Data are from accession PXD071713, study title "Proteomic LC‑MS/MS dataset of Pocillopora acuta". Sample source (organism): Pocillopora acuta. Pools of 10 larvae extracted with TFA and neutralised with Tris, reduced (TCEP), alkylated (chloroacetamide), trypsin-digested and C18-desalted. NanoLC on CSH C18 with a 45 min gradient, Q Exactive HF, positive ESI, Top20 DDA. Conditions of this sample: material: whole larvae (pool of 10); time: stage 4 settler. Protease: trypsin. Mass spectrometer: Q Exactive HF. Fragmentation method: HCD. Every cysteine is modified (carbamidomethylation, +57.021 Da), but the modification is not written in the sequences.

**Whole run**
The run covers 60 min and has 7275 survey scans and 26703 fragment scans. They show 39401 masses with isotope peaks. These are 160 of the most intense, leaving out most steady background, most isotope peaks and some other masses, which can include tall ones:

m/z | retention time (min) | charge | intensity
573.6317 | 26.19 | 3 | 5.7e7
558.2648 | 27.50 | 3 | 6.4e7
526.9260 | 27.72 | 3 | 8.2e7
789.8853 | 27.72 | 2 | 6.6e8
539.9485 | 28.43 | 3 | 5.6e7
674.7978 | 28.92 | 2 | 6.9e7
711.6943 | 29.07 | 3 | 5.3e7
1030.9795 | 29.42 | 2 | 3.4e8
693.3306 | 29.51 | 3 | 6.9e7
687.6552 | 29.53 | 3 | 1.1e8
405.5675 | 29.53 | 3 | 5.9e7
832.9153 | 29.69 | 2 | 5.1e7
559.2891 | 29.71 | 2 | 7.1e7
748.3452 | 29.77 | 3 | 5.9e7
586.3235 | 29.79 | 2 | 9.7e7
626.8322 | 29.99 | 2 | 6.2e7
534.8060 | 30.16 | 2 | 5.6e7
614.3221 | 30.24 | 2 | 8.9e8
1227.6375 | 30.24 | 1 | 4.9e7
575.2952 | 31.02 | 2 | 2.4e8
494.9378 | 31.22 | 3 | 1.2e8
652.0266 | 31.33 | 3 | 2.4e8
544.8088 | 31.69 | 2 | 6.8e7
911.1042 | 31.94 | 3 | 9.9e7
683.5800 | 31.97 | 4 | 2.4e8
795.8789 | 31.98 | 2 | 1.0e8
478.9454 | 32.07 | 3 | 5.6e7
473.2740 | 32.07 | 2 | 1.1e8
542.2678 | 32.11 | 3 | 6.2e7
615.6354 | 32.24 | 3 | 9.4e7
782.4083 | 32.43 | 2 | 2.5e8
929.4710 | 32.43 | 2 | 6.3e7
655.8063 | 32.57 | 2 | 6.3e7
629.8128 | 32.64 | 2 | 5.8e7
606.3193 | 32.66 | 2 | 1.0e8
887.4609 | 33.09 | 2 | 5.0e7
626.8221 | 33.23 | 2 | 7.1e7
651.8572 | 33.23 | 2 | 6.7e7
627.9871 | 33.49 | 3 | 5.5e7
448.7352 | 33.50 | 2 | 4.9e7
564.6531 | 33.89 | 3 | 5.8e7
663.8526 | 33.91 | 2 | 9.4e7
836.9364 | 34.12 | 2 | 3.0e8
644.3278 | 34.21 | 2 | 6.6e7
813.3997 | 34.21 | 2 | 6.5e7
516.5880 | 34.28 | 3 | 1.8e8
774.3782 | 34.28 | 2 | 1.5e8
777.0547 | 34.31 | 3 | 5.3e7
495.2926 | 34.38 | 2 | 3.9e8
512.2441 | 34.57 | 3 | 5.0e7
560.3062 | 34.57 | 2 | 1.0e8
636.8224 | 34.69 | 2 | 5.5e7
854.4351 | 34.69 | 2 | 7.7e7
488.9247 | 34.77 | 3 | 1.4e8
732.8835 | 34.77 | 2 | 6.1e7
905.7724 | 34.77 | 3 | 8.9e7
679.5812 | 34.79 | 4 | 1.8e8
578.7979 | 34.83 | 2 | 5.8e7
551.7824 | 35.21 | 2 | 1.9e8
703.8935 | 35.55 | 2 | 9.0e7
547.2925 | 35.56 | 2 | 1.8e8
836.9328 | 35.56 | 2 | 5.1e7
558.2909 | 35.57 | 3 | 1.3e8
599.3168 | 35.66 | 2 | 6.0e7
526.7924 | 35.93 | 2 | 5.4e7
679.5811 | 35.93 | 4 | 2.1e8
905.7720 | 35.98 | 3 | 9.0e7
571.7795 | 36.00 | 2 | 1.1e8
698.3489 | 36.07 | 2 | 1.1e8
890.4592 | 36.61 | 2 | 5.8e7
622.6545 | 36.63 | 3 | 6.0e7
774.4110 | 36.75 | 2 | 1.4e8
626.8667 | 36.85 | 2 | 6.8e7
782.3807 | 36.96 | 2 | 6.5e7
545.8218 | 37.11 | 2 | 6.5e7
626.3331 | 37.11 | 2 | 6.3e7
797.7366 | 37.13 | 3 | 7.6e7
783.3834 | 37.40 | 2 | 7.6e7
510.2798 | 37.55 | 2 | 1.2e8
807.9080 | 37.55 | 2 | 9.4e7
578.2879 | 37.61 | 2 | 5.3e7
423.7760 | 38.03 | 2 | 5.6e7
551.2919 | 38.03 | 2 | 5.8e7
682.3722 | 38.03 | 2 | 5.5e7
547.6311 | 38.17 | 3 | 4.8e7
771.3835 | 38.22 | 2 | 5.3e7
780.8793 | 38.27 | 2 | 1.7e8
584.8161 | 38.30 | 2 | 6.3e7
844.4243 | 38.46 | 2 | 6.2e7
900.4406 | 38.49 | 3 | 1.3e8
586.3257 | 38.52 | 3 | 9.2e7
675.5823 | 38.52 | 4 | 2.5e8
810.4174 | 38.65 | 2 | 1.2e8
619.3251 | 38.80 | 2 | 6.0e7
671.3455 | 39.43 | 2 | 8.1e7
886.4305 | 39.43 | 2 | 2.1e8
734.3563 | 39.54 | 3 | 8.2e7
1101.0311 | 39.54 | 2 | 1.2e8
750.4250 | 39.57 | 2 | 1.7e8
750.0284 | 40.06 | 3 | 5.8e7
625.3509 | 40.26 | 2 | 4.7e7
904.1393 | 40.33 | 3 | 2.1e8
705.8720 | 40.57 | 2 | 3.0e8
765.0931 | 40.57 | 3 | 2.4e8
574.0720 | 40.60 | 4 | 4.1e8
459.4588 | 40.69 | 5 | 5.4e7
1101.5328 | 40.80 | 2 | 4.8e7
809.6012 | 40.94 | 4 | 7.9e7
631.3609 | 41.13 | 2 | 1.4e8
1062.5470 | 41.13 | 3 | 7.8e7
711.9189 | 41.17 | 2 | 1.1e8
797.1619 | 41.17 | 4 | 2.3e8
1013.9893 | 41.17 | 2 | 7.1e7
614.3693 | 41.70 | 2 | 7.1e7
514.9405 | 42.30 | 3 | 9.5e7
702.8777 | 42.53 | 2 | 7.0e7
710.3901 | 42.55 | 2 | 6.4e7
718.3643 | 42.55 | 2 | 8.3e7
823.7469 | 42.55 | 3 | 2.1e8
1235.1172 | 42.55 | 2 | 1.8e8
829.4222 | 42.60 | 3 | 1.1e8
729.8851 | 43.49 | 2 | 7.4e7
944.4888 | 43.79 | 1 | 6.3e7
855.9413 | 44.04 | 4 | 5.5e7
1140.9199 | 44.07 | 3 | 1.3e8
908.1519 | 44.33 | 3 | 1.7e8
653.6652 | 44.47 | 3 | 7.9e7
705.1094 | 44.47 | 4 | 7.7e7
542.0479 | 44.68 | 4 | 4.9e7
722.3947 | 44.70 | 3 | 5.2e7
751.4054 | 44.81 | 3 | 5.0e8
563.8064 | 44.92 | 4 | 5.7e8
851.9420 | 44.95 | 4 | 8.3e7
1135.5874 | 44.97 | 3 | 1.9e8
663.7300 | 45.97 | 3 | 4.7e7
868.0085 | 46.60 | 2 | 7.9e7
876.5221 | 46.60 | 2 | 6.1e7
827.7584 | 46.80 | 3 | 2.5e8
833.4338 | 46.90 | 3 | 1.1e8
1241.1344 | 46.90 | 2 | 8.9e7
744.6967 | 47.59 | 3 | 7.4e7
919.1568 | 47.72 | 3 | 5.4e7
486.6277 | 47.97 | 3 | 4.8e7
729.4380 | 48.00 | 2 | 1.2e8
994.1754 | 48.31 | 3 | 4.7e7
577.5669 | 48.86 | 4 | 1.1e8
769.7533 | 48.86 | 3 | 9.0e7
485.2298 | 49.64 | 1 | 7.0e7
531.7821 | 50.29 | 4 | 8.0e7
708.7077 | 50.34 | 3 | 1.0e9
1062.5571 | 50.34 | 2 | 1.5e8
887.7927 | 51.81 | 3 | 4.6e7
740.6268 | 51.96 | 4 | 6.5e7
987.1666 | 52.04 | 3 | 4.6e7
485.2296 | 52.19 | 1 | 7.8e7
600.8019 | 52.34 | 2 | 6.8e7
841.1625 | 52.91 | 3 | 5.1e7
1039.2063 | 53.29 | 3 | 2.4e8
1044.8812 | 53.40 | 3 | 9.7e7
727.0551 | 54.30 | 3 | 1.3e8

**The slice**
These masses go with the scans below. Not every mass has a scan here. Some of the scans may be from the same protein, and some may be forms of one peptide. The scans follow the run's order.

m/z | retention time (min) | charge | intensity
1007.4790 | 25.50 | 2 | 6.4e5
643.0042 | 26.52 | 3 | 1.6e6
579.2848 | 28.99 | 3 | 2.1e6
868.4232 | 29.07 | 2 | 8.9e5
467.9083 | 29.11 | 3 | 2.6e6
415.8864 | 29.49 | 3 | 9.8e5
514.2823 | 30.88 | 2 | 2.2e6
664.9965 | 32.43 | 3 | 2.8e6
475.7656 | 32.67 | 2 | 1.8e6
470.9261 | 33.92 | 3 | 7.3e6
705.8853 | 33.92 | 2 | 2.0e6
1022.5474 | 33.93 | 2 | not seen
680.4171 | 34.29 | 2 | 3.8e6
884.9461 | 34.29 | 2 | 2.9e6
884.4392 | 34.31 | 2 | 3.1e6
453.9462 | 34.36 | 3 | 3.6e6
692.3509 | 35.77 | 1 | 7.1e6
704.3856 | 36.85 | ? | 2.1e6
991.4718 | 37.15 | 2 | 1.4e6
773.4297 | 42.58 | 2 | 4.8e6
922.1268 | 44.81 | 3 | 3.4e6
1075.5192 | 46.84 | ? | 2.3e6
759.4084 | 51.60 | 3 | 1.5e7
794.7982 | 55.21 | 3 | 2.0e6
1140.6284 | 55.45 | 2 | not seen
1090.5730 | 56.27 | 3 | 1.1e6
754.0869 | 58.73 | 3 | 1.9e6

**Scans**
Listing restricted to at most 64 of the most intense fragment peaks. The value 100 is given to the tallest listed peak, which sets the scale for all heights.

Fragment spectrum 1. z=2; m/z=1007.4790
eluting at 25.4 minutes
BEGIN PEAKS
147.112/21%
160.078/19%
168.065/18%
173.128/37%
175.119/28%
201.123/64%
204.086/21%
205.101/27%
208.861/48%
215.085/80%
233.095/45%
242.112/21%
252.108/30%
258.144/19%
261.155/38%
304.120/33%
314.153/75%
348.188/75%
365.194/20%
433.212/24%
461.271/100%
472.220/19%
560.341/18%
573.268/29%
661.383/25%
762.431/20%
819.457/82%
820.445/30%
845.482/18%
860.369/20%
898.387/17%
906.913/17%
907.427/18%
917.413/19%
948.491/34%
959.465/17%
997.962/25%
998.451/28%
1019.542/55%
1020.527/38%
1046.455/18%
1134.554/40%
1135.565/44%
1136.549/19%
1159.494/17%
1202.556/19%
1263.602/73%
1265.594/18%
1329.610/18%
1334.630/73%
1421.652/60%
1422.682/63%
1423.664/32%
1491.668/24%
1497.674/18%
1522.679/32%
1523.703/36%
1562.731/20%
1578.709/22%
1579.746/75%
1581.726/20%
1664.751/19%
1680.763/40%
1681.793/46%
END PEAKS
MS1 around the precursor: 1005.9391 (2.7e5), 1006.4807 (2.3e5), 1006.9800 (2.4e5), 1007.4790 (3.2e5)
Candidate: MTVTGTSAEDAEGTTVLSNK as its M+2 isotope - secure, 99%
Labelled peaks:
147.112 → y1
173.128 → internal TV-28
201.123 → internal TV
205.101 → a2
215.085 → b2-18
233.095 → b2
258.144 → internal VTG
261.155 → y2
314.153 → b3-18
348.188 → y3
433.212 → b4
461.271 → y4
472.220 → b5-18
560.341 → y5
573.268 → b6-18
661.383 → y6
762.431 → y7
819.457 → y8
860.369 → b9-18
948.491 → y9
997.962 → parent-17(2+)
1019.542 → y10
1046.455 → b11-18
1134.554 → y11
1135.565 → y11 iso1
1263.602 → y12
1334.630 → y13
1421.652 → y14
1562.731 → y16-17
1579.746 → y16
1664.751 → b17
1680.763 → y17

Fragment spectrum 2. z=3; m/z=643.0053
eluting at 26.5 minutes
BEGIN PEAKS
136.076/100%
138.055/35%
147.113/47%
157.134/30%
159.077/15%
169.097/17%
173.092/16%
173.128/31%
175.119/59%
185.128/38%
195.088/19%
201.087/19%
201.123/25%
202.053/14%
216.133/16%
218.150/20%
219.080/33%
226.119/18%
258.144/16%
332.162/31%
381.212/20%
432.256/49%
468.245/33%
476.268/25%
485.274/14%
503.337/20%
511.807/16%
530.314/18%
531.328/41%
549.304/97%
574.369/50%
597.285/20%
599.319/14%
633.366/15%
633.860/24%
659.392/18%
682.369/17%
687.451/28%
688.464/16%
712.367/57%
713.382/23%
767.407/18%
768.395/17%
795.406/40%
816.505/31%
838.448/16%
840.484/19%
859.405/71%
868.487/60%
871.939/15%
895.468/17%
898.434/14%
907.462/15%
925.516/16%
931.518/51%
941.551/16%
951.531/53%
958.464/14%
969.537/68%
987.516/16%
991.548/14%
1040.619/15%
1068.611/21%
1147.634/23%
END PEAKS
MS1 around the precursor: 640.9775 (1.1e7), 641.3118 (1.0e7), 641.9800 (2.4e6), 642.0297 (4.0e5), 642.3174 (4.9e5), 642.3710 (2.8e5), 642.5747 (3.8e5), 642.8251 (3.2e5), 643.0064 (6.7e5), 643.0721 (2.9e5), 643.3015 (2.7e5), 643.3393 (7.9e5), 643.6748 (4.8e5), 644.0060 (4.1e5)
Candidate: IAIRPTSETVM(+15.99)YPAYAK - secure, 99%
Labelled peaks:
136.076 → imm(Y)
147.113 → y1
157.134 → a2
169.097 → internal PA
185.128 → b2
201.123 → y2-17
218.150 → y2
332.162 → internal YPA
381.212 → y3
476.268 → b9-18(2+)
485.274 → b9(2+)
549.304 → y5
599.319 → b11-18(2+)
712.367 → y6
795.406 → y7-64
859.405 → y7
868.487 → b8
871.939 → y15(2+)
907.462 → y16(2+)
951.531 → b9-18
958.464 → y8
969.537 → b9
1068.611 → b10

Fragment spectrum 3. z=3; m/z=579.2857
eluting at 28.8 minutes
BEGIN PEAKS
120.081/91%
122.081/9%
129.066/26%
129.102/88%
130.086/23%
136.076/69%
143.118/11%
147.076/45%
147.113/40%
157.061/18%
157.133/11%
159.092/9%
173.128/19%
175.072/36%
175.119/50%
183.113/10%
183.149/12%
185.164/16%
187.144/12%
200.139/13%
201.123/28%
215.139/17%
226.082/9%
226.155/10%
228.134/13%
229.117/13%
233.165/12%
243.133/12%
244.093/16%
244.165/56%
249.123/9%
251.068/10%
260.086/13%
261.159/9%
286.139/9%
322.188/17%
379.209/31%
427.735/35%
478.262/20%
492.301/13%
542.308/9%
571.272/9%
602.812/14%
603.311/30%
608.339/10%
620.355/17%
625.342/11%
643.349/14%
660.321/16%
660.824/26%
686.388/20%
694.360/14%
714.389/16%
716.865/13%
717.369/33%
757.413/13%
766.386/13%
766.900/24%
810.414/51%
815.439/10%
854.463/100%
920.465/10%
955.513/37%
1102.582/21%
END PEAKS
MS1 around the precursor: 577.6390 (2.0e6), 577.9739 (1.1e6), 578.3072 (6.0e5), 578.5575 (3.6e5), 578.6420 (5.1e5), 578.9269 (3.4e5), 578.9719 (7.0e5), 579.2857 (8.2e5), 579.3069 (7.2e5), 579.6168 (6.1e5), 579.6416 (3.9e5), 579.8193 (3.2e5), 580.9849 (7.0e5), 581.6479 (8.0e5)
Candidate: SSSSGDLFTPHQAFVR - secure, 99%
Labelled peaks:
120.081 → imm(F)
147.076 → a2
157.061 → b2-18
175.072 → b2
175.119 → y1
244.093 → b3-18
260.086 → internal SGD
286.139 → internal GDL
379.209 → y6(2+)
427.735 → y7(2+)
478.262 → y8(2+)
492.301 → y4
608.339 → y10(2+)
620.355 → y5
694.360 → y12(2+)
757.413 → y6
854.463 → y7
955.513 → y8
1102.582 → y9

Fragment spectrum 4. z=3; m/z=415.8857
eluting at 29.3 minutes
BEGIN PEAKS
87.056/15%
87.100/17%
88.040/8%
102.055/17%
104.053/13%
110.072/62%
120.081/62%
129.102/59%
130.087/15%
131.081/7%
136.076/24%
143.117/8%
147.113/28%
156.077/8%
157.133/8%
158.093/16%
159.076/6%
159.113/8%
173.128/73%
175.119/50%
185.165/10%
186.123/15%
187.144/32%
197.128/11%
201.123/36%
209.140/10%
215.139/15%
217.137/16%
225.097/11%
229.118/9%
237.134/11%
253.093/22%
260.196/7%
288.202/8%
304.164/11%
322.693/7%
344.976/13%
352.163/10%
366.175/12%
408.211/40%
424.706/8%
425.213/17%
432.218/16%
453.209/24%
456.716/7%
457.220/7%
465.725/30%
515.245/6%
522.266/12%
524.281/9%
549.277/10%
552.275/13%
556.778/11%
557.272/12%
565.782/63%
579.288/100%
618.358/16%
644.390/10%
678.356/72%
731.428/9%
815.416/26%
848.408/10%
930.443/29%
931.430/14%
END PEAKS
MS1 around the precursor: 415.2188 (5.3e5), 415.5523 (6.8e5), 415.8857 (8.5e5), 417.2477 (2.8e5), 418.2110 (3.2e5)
Candidate: NAVLSCLGFHK - probable, 90%
Labelled peaks:
87.056 → a1
110.072 → imm(H)
120.081 → imm(F)
129.102 → y1-18
130.087 → y1-17
147.113 → y1
158.093 → a2
424.706 → y7(2+)
522.266 → y9-17(2+)
815.416 → b8
848.408 → y7

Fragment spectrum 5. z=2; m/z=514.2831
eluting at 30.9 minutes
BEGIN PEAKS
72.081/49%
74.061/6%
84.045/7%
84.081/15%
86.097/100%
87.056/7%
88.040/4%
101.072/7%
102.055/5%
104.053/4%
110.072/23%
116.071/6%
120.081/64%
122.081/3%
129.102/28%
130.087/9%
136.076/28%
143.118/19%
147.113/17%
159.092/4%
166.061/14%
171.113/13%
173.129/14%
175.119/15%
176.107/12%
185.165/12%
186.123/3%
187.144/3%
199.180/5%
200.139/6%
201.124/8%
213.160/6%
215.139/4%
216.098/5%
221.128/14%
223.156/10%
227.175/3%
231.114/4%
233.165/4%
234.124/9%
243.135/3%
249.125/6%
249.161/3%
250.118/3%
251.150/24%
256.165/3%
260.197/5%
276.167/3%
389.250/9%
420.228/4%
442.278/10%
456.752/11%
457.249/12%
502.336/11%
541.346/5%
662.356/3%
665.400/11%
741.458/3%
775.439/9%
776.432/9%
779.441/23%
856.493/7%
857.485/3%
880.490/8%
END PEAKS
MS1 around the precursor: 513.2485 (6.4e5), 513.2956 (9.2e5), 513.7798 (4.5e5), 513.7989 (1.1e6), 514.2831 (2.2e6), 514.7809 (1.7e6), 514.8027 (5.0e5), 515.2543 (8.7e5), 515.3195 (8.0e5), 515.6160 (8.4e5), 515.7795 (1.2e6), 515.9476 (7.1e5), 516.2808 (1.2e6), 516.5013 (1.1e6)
Candidate: FTNYLLTR - secure, 99%
Labelled peaks:
74.061 → imm(T)
86.097 → imm(L/I)
87.056 → imm(N)
120.081 → imm(F)
136.076 → imm(Y)
175.119 → y1
221.128 → a2
231.114 → b2-18
249.125 → b2
276.167 → y2
389.250 → y3
502.336 → y4
665.400 → y5
779.441 → y6
880.490 → y7
Another precursor seems to contribute: AVDSLVPIGR (2+), giving b2 171.113, y4 442.278, y5 541.346, y7 741.458, y8 856.493

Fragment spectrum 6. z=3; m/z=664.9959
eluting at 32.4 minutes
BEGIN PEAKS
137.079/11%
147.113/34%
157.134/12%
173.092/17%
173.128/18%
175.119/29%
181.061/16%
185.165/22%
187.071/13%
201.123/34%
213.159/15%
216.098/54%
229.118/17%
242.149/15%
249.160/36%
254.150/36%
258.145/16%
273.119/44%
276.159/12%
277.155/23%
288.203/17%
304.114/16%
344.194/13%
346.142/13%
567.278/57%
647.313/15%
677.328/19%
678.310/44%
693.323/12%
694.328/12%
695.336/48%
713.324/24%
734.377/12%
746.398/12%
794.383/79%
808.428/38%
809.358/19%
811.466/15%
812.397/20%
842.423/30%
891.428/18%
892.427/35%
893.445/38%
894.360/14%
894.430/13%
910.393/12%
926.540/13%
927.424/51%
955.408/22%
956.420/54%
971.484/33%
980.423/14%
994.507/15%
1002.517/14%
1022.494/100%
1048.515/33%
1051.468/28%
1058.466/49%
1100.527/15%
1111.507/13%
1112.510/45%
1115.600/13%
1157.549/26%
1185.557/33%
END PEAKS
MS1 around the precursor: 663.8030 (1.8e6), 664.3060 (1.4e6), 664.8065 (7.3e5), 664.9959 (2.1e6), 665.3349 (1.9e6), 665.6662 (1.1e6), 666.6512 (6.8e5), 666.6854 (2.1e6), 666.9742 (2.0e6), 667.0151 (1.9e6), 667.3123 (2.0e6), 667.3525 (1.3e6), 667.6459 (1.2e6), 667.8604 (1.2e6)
Candidate: FYRPTEVEYLQGSFEK - secure, 99%
Labelled peaks:
147.113 → y1
258.145 → y2-18
273.119 → internal QGS
276.159 → y2
567.278 → y5
677.328 → y6-18
678.310 → y6-17
695.336 → y6
794.383 → b6
808.428 → y7
893.445 → b7
971.484 → y8
1022.494 → b8
1100.527 → y9
1185.557 → b9

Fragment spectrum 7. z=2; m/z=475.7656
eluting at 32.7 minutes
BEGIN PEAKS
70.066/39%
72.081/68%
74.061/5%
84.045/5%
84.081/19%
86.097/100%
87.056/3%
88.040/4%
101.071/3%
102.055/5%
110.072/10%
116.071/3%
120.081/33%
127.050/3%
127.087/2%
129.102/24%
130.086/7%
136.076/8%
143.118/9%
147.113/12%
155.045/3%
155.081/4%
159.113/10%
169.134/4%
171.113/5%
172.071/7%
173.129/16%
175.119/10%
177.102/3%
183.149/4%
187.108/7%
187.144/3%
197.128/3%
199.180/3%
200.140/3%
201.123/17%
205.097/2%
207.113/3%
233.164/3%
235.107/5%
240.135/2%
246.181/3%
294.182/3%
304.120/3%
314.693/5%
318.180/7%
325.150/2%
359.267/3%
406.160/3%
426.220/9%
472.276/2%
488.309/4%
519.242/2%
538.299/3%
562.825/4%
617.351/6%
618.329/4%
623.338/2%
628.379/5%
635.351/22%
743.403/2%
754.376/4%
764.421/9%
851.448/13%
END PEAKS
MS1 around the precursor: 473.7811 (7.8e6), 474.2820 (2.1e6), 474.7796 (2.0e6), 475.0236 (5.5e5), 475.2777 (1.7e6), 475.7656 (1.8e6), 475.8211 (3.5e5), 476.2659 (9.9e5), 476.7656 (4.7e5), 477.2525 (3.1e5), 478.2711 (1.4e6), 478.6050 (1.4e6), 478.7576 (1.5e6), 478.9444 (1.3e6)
Candidate: VSFEELVK - secure, 99%
Labelled peaks:
72.081 → imm(V)
84.045 → imm(E-18)
84.081 → imm(K-17)
86.097 → imm(L/I)
102.055 → imm(E)
120.081 → imm(F)
129.102 → y1-18
130.086 → y1-17
147.113 → y1
159.113 → a2
187.108 → b2
207.113 → internal SF-28
235.107 → internal SF
246.181 → y2
359.267 → y3
406.160 → internal FEE
488.309 → y4
519.242 → internal FEEL
617.351 → y5
764.421 → y6
851.448 → y7

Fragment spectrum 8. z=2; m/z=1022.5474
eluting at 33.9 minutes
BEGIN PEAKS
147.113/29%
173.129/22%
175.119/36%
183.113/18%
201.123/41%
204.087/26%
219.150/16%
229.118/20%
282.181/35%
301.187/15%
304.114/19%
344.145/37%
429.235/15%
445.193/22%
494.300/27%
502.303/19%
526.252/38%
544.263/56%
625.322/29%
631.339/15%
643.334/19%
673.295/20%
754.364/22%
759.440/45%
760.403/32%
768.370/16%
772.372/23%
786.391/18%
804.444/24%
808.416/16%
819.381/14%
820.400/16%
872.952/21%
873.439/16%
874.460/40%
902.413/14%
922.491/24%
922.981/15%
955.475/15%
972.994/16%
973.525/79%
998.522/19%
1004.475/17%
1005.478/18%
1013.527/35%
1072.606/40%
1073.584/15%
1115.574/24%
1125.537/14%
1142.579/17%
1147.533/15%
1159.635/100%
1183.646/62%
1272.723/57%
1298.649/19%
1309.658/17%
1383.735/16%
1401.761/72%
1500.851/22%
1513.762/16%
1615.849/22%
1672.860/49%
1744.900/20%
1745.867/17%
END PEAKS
Candidate: VTVEDVELSVVDKEQNIK - secure, 99%
Labelled peaks:
147.113 → y1
173.129 → a2
183.113 → b2-18
201.123 → b2
229.118 → internal VE
282.181 → b3-18
344.145 → internal VED
429.235 → b4
445.193 → internal TVED
502.303 → y4
526.252 → b5-18
544.263 → b5
625.322 → b6-18
631.339 → y5
643.334 → b6
754.364 → b7-18
759.440 → y6
772.372 → b7
808.416 → y14(2+)
872.952 → y15(2+)
874.460 → y7
922.491 → y16(2+)
972.994 → y17(2+)
973.525 → y8
1013.527 → parent-18(2+)
1072.606 → y9
1159.635 → y10
1272.723 → y11
1383.735 → y12-18
1401.761 → y12
1500.851 → y13
1615.849 → y14
1744.900 → y15

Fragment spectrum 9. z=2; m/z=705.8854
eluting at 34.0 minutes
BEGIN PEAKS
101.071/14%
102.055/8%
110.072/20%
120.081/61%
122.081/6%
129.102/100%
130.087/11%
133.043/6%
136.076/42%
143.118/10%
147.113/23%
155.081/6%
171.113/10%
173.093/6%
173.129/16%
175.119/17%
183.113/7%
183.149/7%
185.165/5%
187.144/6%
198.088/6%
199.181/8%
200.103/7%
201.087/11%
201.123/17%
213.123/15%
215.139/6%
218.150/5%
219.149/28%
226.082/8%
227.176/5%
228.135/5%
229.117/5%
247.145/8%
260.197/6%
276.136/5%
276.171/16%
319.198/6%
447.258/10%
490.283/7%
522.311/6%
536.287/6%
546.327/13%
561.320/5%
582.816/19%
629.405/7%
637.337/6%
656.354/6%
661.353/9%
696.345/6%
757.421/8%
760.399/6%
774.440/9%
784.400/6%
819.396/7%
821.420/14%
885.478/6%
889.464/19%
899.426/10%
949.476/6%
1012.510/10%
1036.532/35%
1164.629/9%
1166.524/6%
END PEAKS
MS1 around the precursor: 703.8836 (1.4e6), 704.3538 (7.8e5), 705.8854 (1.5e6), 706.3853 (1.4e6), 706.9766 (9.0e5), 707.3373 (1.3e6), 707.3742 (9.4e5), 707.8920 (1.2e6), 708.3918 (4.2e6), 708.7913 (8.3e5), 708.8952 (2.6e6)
Candidate: VFKFDLDVGATAK - secure, 99%
Labelled peaks:
120.081 → imm(F)
129.102 → y1-18
130.087 → y1-17
147.113 → y1
201.123 → y2-17
218.150 → y2
219.149 → a2
228.135 → internal VGA
247.145 → b2
319.198 → y3
447.258 → y5
522.311 → b4
546.327 → y6
582.816 → y11(2+)
637.337 → b5
656.354 → y12(2+)
661.353 → y7
774.440 → y8
889.464 → y9
1036.532 → y10
1164.629 → y11

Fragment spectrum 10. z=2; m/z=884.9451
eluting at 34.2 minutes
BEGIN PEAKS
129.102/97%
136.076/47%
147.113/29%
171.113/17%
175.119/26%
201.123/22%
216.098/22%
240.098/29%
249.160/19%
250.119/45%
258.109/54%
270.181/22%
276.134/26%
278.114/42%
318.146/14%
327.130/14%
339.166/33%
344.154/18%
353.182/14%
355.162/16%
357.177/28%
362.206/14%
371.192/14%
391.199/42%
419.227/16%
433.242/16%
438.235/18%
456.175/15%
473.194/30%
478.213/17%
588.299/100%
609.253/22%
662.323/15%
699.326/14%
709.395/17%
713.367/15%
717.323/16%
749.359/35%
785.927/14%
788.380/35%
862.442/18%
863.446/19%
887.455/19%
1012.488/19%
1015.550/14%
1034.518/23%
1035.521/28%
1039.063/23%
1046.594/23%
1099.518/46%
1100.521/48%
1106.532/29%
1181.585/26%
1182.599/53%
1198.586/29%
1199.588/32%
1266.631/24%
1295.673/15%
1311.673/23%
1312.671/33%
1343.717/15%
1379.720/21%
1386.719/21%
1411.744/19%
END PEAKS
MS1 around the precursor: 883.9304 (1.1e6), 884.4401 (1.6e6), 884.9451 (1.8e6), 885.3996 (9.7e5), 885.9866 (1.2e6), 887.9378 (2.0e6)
Candidate: TNQEIFFVAEPEQSK as its M+2 isotope - probable, 90%
Labelled peaks:
129.102 → y1-18
147.113 → y1
216.098 → b2
327.130 → b3-17
344.154 → b3
353.182 → internal QEI-18
355.162 → internal PEQ
362.206 → y3
371.192 → internal QEI
456.175 → b4-17
473.194 → b4
588.299 → y5
699.326 → y6-18
788.380 → y7
887.455 → y8
1034.518 → y9
1035.521 → y9 iso1
1181.585 → y10

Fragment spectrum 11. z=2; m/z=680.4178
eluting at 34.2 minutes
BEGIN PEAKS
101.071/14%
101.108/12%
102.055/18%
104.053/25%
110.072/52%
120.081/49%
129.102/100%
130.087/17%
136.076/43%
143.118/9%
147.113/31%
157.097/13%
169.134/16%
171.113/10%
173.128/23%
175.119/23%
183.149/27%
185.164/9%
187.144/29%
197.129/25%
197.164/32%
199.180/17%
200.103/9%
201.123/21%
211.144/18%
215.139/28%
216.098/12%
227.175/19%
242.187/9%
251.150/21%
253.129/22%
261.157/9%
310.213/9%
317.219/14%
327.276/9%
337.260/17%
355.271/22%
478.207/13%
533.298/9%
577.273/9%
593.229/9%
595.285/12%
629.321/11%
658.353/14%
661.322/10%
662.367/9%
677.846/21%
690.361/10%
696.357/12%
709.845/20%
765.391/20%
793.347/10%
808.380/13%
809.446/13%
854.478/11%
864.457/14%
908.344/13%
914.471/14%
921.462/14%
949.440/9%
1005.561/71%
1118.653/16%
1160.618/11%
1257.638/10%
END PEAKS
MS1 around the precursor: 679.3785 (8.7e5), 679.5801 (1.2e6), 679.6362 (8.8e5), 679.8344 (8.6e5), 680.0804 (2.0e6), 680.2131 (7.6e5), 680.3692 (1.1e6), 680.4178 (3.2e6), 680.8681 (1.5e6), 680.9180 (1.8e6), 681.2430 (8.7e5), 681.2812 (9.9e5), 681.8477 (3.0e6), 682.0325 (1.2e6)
Candidate: KLLPVLYTDGLK - secure, 99%
Labelled peaks:
101.108 → a1
129.102 → y1-18
130.087 → y1-17
136.076 → imm(Y)
147.113 → y1
242.187 → b2
310.213 → internal LPV
317.219 → y3
327.276 → a3
337.260 → b3-18
355.271 → b3
533.298 → y5
696.357 → y6
809.446 → y7
1005.561 → y9
1118.653 → y10
Another precursor seems to contribute: LHENTIGVMTNSPPYDFHM(+15.99)LNLR (4+), giving y1 175.119, b2 251.150, b5 595.285, y5 662.367, b7 765.391, b8 864.457

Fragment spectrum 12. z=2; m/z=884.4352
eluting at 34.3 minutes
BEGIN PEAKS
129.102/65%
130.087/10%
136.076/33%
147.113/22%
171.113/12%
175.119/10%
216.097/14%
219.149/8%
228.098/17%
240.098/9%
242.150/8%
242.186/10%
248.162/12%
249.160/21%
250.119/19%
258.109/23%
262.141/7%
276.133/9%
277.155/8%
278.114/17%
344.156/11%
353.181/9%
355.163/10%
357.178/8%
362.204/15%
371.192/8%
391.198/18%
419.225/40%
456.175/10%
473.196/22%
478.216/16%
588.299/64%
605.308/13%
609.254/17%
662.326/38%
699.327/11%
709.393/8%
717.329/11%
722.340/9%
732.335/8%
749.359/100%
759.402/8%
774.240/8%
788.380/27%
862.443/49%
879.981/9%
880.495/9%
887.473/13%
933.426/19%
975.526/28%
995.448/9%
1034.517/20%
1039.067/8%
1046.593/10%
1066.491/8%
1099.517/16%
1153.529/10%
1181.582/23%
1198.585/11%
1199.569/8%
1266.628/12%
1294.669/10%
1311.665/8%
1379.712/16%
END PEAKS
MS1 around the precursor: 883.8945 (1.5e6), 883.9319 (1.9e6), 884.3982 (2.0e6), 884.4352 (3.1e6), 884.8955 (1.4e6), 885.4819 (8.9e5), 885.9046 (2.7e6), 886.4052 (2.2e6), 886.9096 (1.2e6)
Candidate: TNQEIFFVAEPEQSK as its M+1 isotope - secure, 99%
Labelled peaks:
129.102 → y1-18
130.087 → y1-17
147.113 → y1
216.097 → b2
344.156 → b3
353.181 → internal QEI-18
355.163 → internal PEQ
362.204 → y3
371.192 → internal QEI
456.175 → b4-17
473.196 → b4
588.299 → y5
699.327 → y6-18
788.380 → y7
1034.517 → y9
1181.582 → y10
1294.669 → y11

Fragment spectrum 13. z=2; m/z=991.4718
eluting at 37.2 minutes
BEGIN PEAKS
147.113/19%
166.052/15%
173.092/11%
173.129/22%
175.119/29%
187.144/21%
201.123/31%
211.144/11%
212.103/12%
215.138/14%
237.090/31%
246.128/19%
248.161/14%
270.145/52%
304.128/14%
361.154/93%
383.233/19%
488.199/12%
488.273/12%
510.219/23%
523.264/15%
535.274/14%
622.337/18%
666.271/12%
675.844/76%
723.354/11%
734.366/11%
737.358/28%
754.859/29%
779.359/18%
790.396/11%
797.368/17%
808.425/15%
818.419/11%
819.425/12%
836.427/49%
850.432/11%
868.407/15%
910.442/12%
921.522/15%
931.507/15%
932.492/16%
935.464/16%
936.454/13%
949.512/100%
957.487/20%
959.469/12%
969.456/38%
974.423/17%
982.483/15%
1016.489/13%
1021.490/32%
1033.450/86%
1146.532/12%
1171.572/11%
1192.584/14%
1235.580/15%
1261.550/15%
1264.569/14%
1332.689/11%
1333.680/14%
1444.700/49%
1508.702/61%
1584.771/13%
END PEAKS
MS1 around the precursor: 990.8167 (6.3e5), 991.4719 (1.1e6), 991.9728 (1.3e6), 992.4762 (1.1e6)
Candidate: SLCIPFDQPM(+15.99)EITADTK - probable, 90%
Labelled peaks:
147.113 → y1
173.129 → a2
201.123 → b2
248.161 → y2
361.154 → b3
535.274 → y5
754.859 → y13(2+)
957.487 → y9-64
959.469 → parent-64(2+)
1021.490 → y9
1264.569 → y11
1444.700 → y13-64
1508.702 → y13

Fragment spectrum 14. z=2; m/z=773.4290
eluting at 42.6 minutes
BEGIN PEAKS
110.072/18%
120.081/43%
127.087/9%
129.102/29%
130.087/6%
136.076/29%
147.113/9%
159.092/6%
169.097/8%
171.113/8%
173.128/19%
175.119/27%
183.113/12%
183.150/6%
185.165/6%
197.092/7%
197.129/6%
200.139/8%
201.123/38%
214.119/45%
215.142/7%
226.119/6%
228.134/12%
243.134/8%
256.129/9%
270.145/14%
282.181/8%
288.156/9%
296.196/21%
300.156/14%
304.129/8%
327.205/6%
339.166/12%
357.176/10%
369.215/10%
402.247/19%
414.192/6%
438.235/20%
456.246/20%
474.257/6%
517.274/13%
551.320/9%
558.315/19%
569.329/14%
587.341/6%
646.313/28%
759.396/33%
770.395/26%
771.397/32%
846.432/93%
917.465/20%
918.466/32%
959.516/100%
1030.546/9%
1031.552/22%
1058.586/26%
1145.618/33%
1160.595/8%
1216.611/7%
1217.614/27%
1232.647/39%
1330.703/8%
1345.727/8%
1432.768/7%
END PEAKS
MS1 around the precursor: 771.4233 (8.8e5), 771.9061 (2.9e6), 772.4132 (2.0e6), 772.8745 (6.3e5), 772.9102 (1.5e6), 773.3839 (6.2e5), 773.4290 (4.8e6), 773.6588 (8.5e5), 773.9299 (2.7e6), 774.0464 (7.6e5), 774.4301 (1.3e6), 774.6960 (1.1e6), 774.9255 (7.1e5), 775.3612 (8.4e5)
Candidate: ISLSSVLSIEDQVR - secure, 99%
Labelled peaks:
173.128 → a2
175.119 → y1
183.113 → b2-18
200.139 → internal QV-28
201.123 → b2
228.134 → internal QV
243.134 → internal IE
270.145 → internal SLS-18
288.156 → internal SLS
296.196 → b3-18
402.247 → y3
517.274 → y4
569.329 → b6-18
587.341 → b6
646.313 → y5
759.396 → y6
846.432 → y7
959.516 → y8
1058.586 → y9
1145.618 → y10
1232.647 → y11
1345.727 → y12
1432.768 → y13

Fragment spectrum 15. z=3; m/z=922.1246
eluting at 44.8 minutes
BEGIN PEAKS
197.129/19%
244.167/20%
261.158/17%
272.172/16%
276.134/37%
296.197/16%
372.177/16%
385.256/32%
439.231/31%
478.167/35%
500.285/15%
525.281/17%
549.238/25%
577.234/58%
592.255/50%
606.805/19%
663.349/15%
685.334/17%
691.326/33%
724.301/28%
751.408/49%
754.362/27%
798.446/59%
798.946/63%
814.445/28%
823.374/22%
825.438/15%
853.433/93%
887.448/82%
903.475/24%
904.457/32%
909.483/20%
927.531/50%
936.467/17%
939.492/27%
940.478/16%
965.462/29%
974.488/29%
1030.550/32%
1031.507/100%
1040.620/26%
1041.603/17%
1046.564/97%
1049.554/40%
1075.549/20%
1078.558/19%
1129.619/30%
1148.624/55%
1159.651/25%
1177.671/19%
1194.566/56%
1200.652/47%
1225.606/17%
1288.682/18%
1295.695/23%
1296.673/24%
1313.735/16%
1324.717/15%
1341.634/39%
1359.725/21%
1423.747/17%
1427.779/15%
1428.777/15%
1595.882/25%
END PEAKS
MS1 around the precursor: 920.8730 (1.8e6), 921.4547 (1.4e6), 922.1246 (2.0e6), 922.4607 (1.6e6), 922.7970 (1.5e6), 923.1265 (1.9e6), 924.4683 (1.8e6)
Candidate: LGNNAFHVPVVFQFYGSPVVSEDNK - probable, 90%
Labelled peaks:
261.158 → y2
296.197 → internal VPV
525.281 → b10(2+)
592.255 → y5
691.326 → y6
754.362 → b7
825.438 → a8
853.433 → b8
887.448 → y8
974.488 → y9
1031.507 → y10
1049.554 → b10
1078.558 → b20-17(2+)
1148.624 → b11
1194.566 → y11
1295.695 → b12
1341.634 → y12
1423.747 → b13

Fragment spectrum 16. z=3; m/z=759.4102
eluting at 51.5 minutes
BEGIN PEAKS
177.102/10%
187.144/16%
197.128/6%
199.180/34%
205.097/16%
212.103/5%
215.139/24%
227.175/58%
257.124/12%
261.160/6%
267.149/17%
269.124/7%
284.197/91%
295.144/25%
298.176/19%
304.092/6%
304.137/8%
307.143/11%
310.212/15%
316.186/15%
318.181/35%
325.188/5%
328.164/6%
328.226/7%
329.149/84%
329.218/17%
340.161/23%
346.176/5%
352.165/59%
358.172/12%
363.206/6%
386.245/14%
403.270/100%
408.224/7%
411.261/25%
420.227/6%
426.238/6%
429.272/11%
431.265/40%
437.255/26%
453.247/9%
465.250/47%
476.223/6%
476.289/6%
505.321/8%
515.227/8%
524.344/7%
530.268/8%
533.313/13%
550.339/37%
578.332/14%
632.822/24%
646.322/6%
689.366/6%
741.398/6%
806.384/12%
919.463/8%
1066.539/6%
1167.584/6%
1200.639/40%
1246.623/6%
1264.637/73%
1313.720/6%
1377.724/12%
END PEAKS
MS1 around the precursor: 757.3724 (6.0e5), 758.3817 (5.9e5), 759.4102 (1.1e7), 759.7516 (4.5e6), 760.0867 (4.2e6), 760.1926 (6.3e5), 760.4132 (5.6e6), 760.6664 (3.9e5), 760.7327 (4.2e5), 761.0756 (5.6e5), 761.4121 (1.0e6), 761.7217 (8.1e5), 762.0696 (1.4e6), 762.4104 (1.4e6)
Candidate: AGQTITLTIIPTFIFEHM(+15.99)VK - probable, 90%
Labelled peaks:
257.124 → b3
329.218 → y3-64
340.161 → b4-18
358.172 → b4
453.247 → b5-18
530.268 → y4
632.822 → y10(2+)
689.366 → y11(2+)
806.384 → y6
919.463 → y7
1066.539 → y8
1167.584 → y9
1200.639 → y10-64
1246.623 → y10-18
1264.637 → y10
1313.720 → y11-64
1377.724 → y11

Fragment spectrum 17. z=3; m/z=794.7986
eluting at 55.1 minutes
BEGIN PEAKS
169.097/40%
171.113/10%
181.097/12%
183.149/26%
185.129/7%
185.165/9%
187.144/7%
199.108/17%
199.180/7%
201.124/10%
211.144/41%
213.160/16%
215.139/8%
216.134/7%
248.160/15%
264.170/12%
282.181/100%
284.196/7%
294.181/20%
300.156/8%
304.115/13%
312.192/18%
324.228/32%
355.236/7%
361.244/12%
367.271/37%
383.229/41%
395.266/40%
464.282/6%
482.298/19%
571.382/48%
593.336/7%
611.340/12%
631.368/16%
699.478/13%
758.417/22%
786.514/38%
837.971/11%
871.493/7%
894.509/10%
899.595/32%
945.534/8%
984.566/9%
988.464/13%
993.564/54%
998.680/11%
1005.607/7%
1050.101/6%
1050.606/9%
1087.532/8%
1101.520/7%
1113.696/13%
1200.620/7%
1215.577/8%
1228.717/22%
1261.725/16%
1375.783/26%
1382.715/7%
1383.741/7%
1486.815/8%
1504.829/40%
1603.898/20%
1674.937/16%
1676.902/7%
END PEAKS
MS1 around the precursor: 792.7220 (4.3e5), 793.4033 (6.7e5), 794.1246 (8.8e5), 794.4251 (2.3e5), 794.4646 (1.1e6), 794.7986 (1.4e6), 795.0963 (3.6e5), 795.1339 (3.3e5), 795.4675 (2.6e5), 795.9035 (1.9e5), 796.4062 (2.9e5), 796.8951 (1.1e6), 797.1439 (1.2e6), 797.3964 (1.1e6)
Candidate: APLLPTIAVEFDDVISKPILTK as its M+2 isotope - secure, 99%
Labelled peaks:
169.097 → b2
171.113 → internal AV
181.097 → internal PT-18
183.149 → internal PL-28
185.129 → internal IA
185.165 → internal VI-28
187.144 → internal TI-28
199.108 → internal PT
201.124 → internal IS
211.144 → internal PL
213.160 → internal VI
215.139 → internal TI
216.134 → internal SK
248.160 → y2
264.170 → b3-18
282.181 → b3
284.196 → internal IAV
294.181 → internal LPT-18
300.156 → internal AVE
312.192 → internal LPT
324.228 → internal PLL
361.244 → y3
367.271 → a4
383.229 → internal PTIA
395.266 → b4
482.298 → internal PTIAV
571.382 → y5
611.340 → internal PTIAVE
699.478 → y6
786.514 → y7
837.971 → y15(2+)
894.509 → y16(2+)
899.595 → y8
945.534 → b18-17(2+)
984.566 → y18-18(2+)
993.564 → y18(2+)
1005.607 → b10
1050.101 → y19(2+)
1050.606 → y19(2+) iso1
1113.696 → y10
1228.717 → y11
1375.783 → y12
1382.715 → b13
1486.815 → y13-18
1504.829 → y13
1603.898 → y14
1674.937 → y15

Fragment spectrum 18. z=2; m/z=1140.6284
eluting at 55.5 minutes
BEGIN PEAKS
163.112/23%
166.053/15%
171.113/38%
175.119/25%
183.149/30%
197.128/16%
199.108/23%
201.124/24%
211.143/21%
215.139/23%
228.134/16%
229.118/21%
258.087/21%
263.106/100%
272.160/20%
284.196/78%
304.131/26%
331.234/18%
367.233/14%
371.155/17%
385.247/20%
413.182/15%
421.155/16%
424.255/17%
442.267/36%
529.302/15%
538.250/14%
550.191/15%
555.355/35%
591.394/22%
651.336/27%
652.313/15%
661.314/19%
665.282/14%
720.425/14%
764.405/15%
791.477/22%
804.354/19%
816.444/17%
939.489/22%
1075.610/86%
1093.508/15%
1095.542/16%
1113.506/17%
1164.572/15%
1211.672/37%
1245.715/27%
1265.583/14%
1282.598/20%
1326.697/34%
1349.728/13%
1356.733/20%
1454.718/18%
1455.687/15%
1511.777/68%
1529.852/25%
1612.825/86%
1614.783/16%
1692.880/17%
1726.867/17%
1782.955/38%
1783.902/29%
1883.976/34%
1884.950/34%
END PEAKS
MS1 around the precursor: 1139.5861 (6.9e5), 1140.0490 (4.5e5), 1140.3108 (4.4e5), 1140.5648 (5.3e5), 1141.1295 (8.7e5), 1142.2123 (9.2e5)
Candidate: VALITGITGQDGSYLAEFLLAK - secure, 99%
Labelled peaks:
171.113 → b2
201.124 → y2-17
272.160 → internal ITG
284.196 → b3
331.234 → y3
385.247 → internal LITG
555.355 → b6
591.394 → y5
720.425 → y6
791.477 → y7
1211.672 → y11
1326.697 → y12
1511.777 → y14
1612.825 → y15
1883.976 → y18

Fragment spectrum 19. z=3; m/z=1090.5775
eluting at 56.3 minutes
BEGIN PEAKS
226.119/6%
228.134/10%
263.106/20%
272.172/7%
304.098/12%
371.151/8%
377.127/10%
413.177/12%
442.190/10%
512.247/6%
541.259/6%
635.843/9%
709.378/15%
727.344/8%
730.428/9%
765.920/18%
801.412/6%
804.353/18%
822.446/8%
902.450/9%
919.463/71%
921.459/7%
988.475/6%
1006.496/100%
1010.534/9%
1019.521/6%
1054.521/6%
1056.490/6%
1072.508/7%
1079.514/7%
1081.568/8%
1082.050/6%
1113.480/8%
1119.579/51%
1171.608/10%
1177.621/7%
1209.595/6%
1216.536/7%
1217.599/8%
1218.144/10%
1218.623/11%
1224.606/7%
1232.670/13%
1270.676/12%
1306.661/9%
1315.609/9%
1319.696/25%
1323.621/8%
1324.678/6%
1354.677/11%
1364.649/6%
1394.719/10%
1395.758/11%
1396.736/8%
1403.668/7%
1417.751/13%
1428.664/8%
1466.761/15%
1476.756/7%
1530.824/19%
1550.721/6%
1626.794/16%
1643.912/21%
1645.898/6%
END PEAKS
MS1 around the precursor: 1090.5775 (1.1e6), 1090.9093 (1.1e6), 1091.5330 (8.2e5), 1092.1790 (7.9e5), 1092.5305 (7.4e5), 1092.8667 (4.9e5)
Candidate: LRPLSYPQTDVFLICFSLISPASFENVR - probable, 90%
Labelled peaks:
226.119 → internal PQ
442.190 → internal PQTD
541.259 → internal PQTDV
635.843 → b11(2+)
709.378 → b12(2+)
730.428 → b6
765.920 → b13(2+)
919.463 → y8
988.475 → y9-18
1006.496 → y9
1019.521 → b17(2+)
1119.579 → y10
1171.608 → b10
1232.670 → y11
1270.676 → b11
1319.696 → y12
1417.751 → b12
1466.761 → y13
1530.824 → b13
1626.794 → y14
1643.912 → b14

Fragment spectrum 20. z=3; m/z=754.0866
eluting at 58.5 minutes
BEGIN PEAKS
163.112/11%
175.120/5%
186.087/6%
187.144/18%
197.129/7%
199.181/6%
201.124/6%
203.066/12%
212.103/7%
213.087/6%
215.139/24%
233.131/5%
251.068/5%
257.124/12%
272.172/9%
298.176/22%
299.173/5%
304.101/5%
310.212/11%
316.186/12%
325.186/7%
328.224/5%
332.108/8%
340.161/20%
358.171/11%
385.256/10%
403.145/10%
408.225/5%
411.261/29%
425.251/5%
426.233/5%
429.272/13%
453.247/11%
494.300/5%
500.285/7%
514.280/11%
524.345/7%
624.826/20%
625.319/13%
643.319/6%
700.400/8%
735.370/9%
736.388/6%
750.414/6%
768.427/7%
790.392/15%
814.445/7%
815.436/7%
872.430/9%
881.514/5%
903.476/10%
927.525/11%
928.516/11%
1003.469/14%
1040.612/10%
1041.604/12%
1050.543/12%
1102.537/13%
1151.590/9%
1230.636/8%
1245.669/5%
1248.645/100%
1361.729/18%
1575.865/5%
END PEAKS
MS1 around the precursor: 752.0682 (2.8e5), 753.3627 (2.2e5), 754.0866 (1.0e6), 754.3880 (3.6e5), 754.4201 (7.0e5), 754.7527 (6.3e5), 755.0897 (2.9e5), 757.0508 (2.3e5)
Compared with scan 16, this peptide measures about 15.97 Da lighter. Shared peaks include that scan's b3 and b4. Moved by the same mass, divided by the ion's charge: scan 16's y7 to 903.476, y9 to 1151.590, y10 to 1248.645, y10(2+) to 624.826, y11 to 1361.729.
Candidate: AGQTITLTIIPTFIFEHMVK - secure, 99%
Labelled peaks:
186.087 → internal GQ
187.144 → internal TI-28
197.129 → internal TI-18
215.139 → internal TI
257.124 → b3
298.176 → internal TIT-18
310.212 → internal ITL-18
316.186 → internal TIT
328.224 → internal ITL
340.161 → b4-18
358.171 → b4
408.225 → internal FIF
429.272 → internal TITL
453.247 → b5-18
514.280 → y4
624.826 → y10(2+)
643.319 → y5
735.370 → internal PTFIFE
768.427 → b8-18
790.392 → y6
881.514 → b9-18
903.476 → y7
1050.543 → y8
1151.590 → y9
1230.636 → y10-18
1248.645 → y10
1361.729 → y11
1575.865 → y13

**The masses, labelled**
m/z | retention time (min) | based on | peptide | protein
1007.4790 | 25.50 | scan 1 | MTVTGTSAEDAEGTTVLSNK as its M+2 isotope | Dolichyl-diphosphooligosaccharide--protein glycosyltransferase subunit 2 (A0A3M6UMH3)
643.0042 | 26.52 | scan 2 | IAIRPTSETVM(+15.99)YPAYAK | Uncharacterized protein (A0A3M6UGZ6)
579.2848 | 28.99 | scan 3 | SSSSGDLFTPHQAFVR | Dolichyl-diphosphooligosaccharide--protein glycosyltransferase subunit 2 (A0A3M6UMH3)
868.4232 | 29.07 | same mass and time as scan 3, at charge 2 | SSSSGDLFTPHQAFVR | Dolichyl-diphosphooligosaccharide--protein glycosyltransferase subunit 2 (A0A3M6UMH3)
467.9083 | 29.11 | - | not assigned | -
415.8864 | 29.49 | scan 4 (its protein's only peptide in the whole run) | NAVLSCLGFHK | NAD(P)-binding domain-containing protein (A0A3M6U433) (rests on one peptide)
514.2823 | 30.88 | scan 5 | FTNYLLTR | Dolichyl-diphosphooligosaccharide--protein glycosyltransferase subunit 2 (A0A3M6UMH3)
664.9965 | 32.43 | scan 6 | FYRPTEVEYLQGSFEK | GDP-mannose 4,6 dehydratase (A0A3M6UCZ1)
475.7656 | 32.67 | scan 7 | VSFEELVK | a variant or close relative of GDP-mannose 4,6 dehydratase (A0A3M6UCZ1)
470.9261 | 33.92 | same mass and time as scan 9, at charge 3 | VFKFDLDVGATAK | Dolichyl-diphosphooligosaccharide--protein glycosyltransferase subunit 2 (A0A3M6UMH3)
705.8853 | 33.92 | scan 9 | VFKFDLDVGATAK | Dolichyl-diphosphooligosaccharide--protein glycosyltransferase subunit 2 (A0A3M6UMH3)
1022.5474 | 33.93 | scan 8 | VTVEDVELSVVDKEQNIK | Dolichyl-diphosphooligosaccharide--protein glycosyltransferase subunit 2 (A0A3M6UMH3)
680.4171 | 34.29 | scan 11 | KLLPVLYTDGLK | Ras-related C3 botulinum toxin substrate 1 (A0A3M6TYE7)
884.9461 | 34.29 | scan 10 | TNQEIFFVAEPEQSK as its M+2 isotope | Dolichyl-diphosphooligosaccharide--protein glycosyltransferase subunit 2 (A0A3M6UMH3)
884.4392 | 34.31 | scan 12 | TNQEIFFVAEPEQSK as its M+1 isotope | Dolichyl-diphosphooligosaccharide--protein glycosyltransferase subunit 2 (A0A3M6UMH3)
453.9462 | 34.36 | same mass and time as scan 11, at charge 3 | KLLPVLYTDGLK | Ras-related C3 botulinum toxin substrate 1 (A0A3M6TYE7)
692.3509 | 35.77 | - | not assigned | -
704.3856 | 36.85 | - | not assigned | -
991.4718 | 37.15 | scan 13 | SLCIPFDQPM(+15.99)EITADTK | Uncharacterized protein (A0A3M6UGZ6)
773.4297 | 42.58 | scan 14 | ISLSSVLSIEDQVR | Dolichyl-diphosphooligosaccharide--protein glycosyltransferase subunit 2 (A0A3M6UMH3)
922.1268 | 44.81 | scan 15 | LGNNAFHVPVVFQFYGSPVVSEDNK | Dolichyl-diphosphooligosaccharide--protein glycosyltransferase subunit 2 (A0A3M6UMH3)
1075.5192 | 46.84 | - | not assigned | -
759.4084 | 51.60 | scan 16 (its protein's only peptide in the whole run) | AGQTITLTIIPTFIFEHM(+15.99)VK | PDZ domain-containing protein (A0A3M6TBF7) (rests on one peptide)
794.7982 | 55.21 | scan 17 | APLLPTIAVEFDDVISKPILTK as its M+2 isotope | Uncharacterized protein (A0A3M6UGZ6)
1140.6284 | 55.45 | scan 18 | VALITGITGQDGSYLAEFLLAK | GDP-mannose 4,6 dehydratase (A0A3M6UCZ1)
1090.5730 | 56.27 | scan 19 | LRPLSYPQTDVFLICFSLISPASFENVR | Ras-related C3 botulinum toxin substrate 1 (A0A3M6TYE7)
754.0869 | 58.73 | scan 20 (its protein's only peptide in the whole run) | AGQTITLTIIPTFIFEHMVK | PDZ domain-containing protein (A0A3M6TBF7) (rests on one peptide)

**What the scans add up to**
- Scans 1, 3, 5, 8, 9, 10, 12, 14 and 15: 8 peptides of Dolichyl-diphosphooligosaccharide--protein glycosyltransferase subunit 2 (pdam_00014137, A0A3M6UMH3, Pocillopora damicornis). These scans cover residues 21-34, 198-205, 224-248, 265-284, 356-373, 405-420 and 426-453 of its 621 residues.
- Scans 2, 13 and 17: 3 peptides of Uncharacterized protein (pdam_00011314, A0A3M6UGZ6, Pocillopora damicornis). These scans cover residues 835-856, 1086-1102 and 1449-1465 of its 1485 residues.
- Scans 6, 7 and 18: 3 peptides of GDP-mannose 4,6 dehydratase (pdam_00004669, A0A3M6UCZ1, Pocillopora damicornis) or of its close relatives.
- Scans 11 and 19: 2 peptides of Ras-related C3 botulinum toxin substrate 1 (pdam_00000553, A0A3M6TYE7, Pocillopora damicornis). These scans cover residues 67-94 and 133-144 of its 193 residues.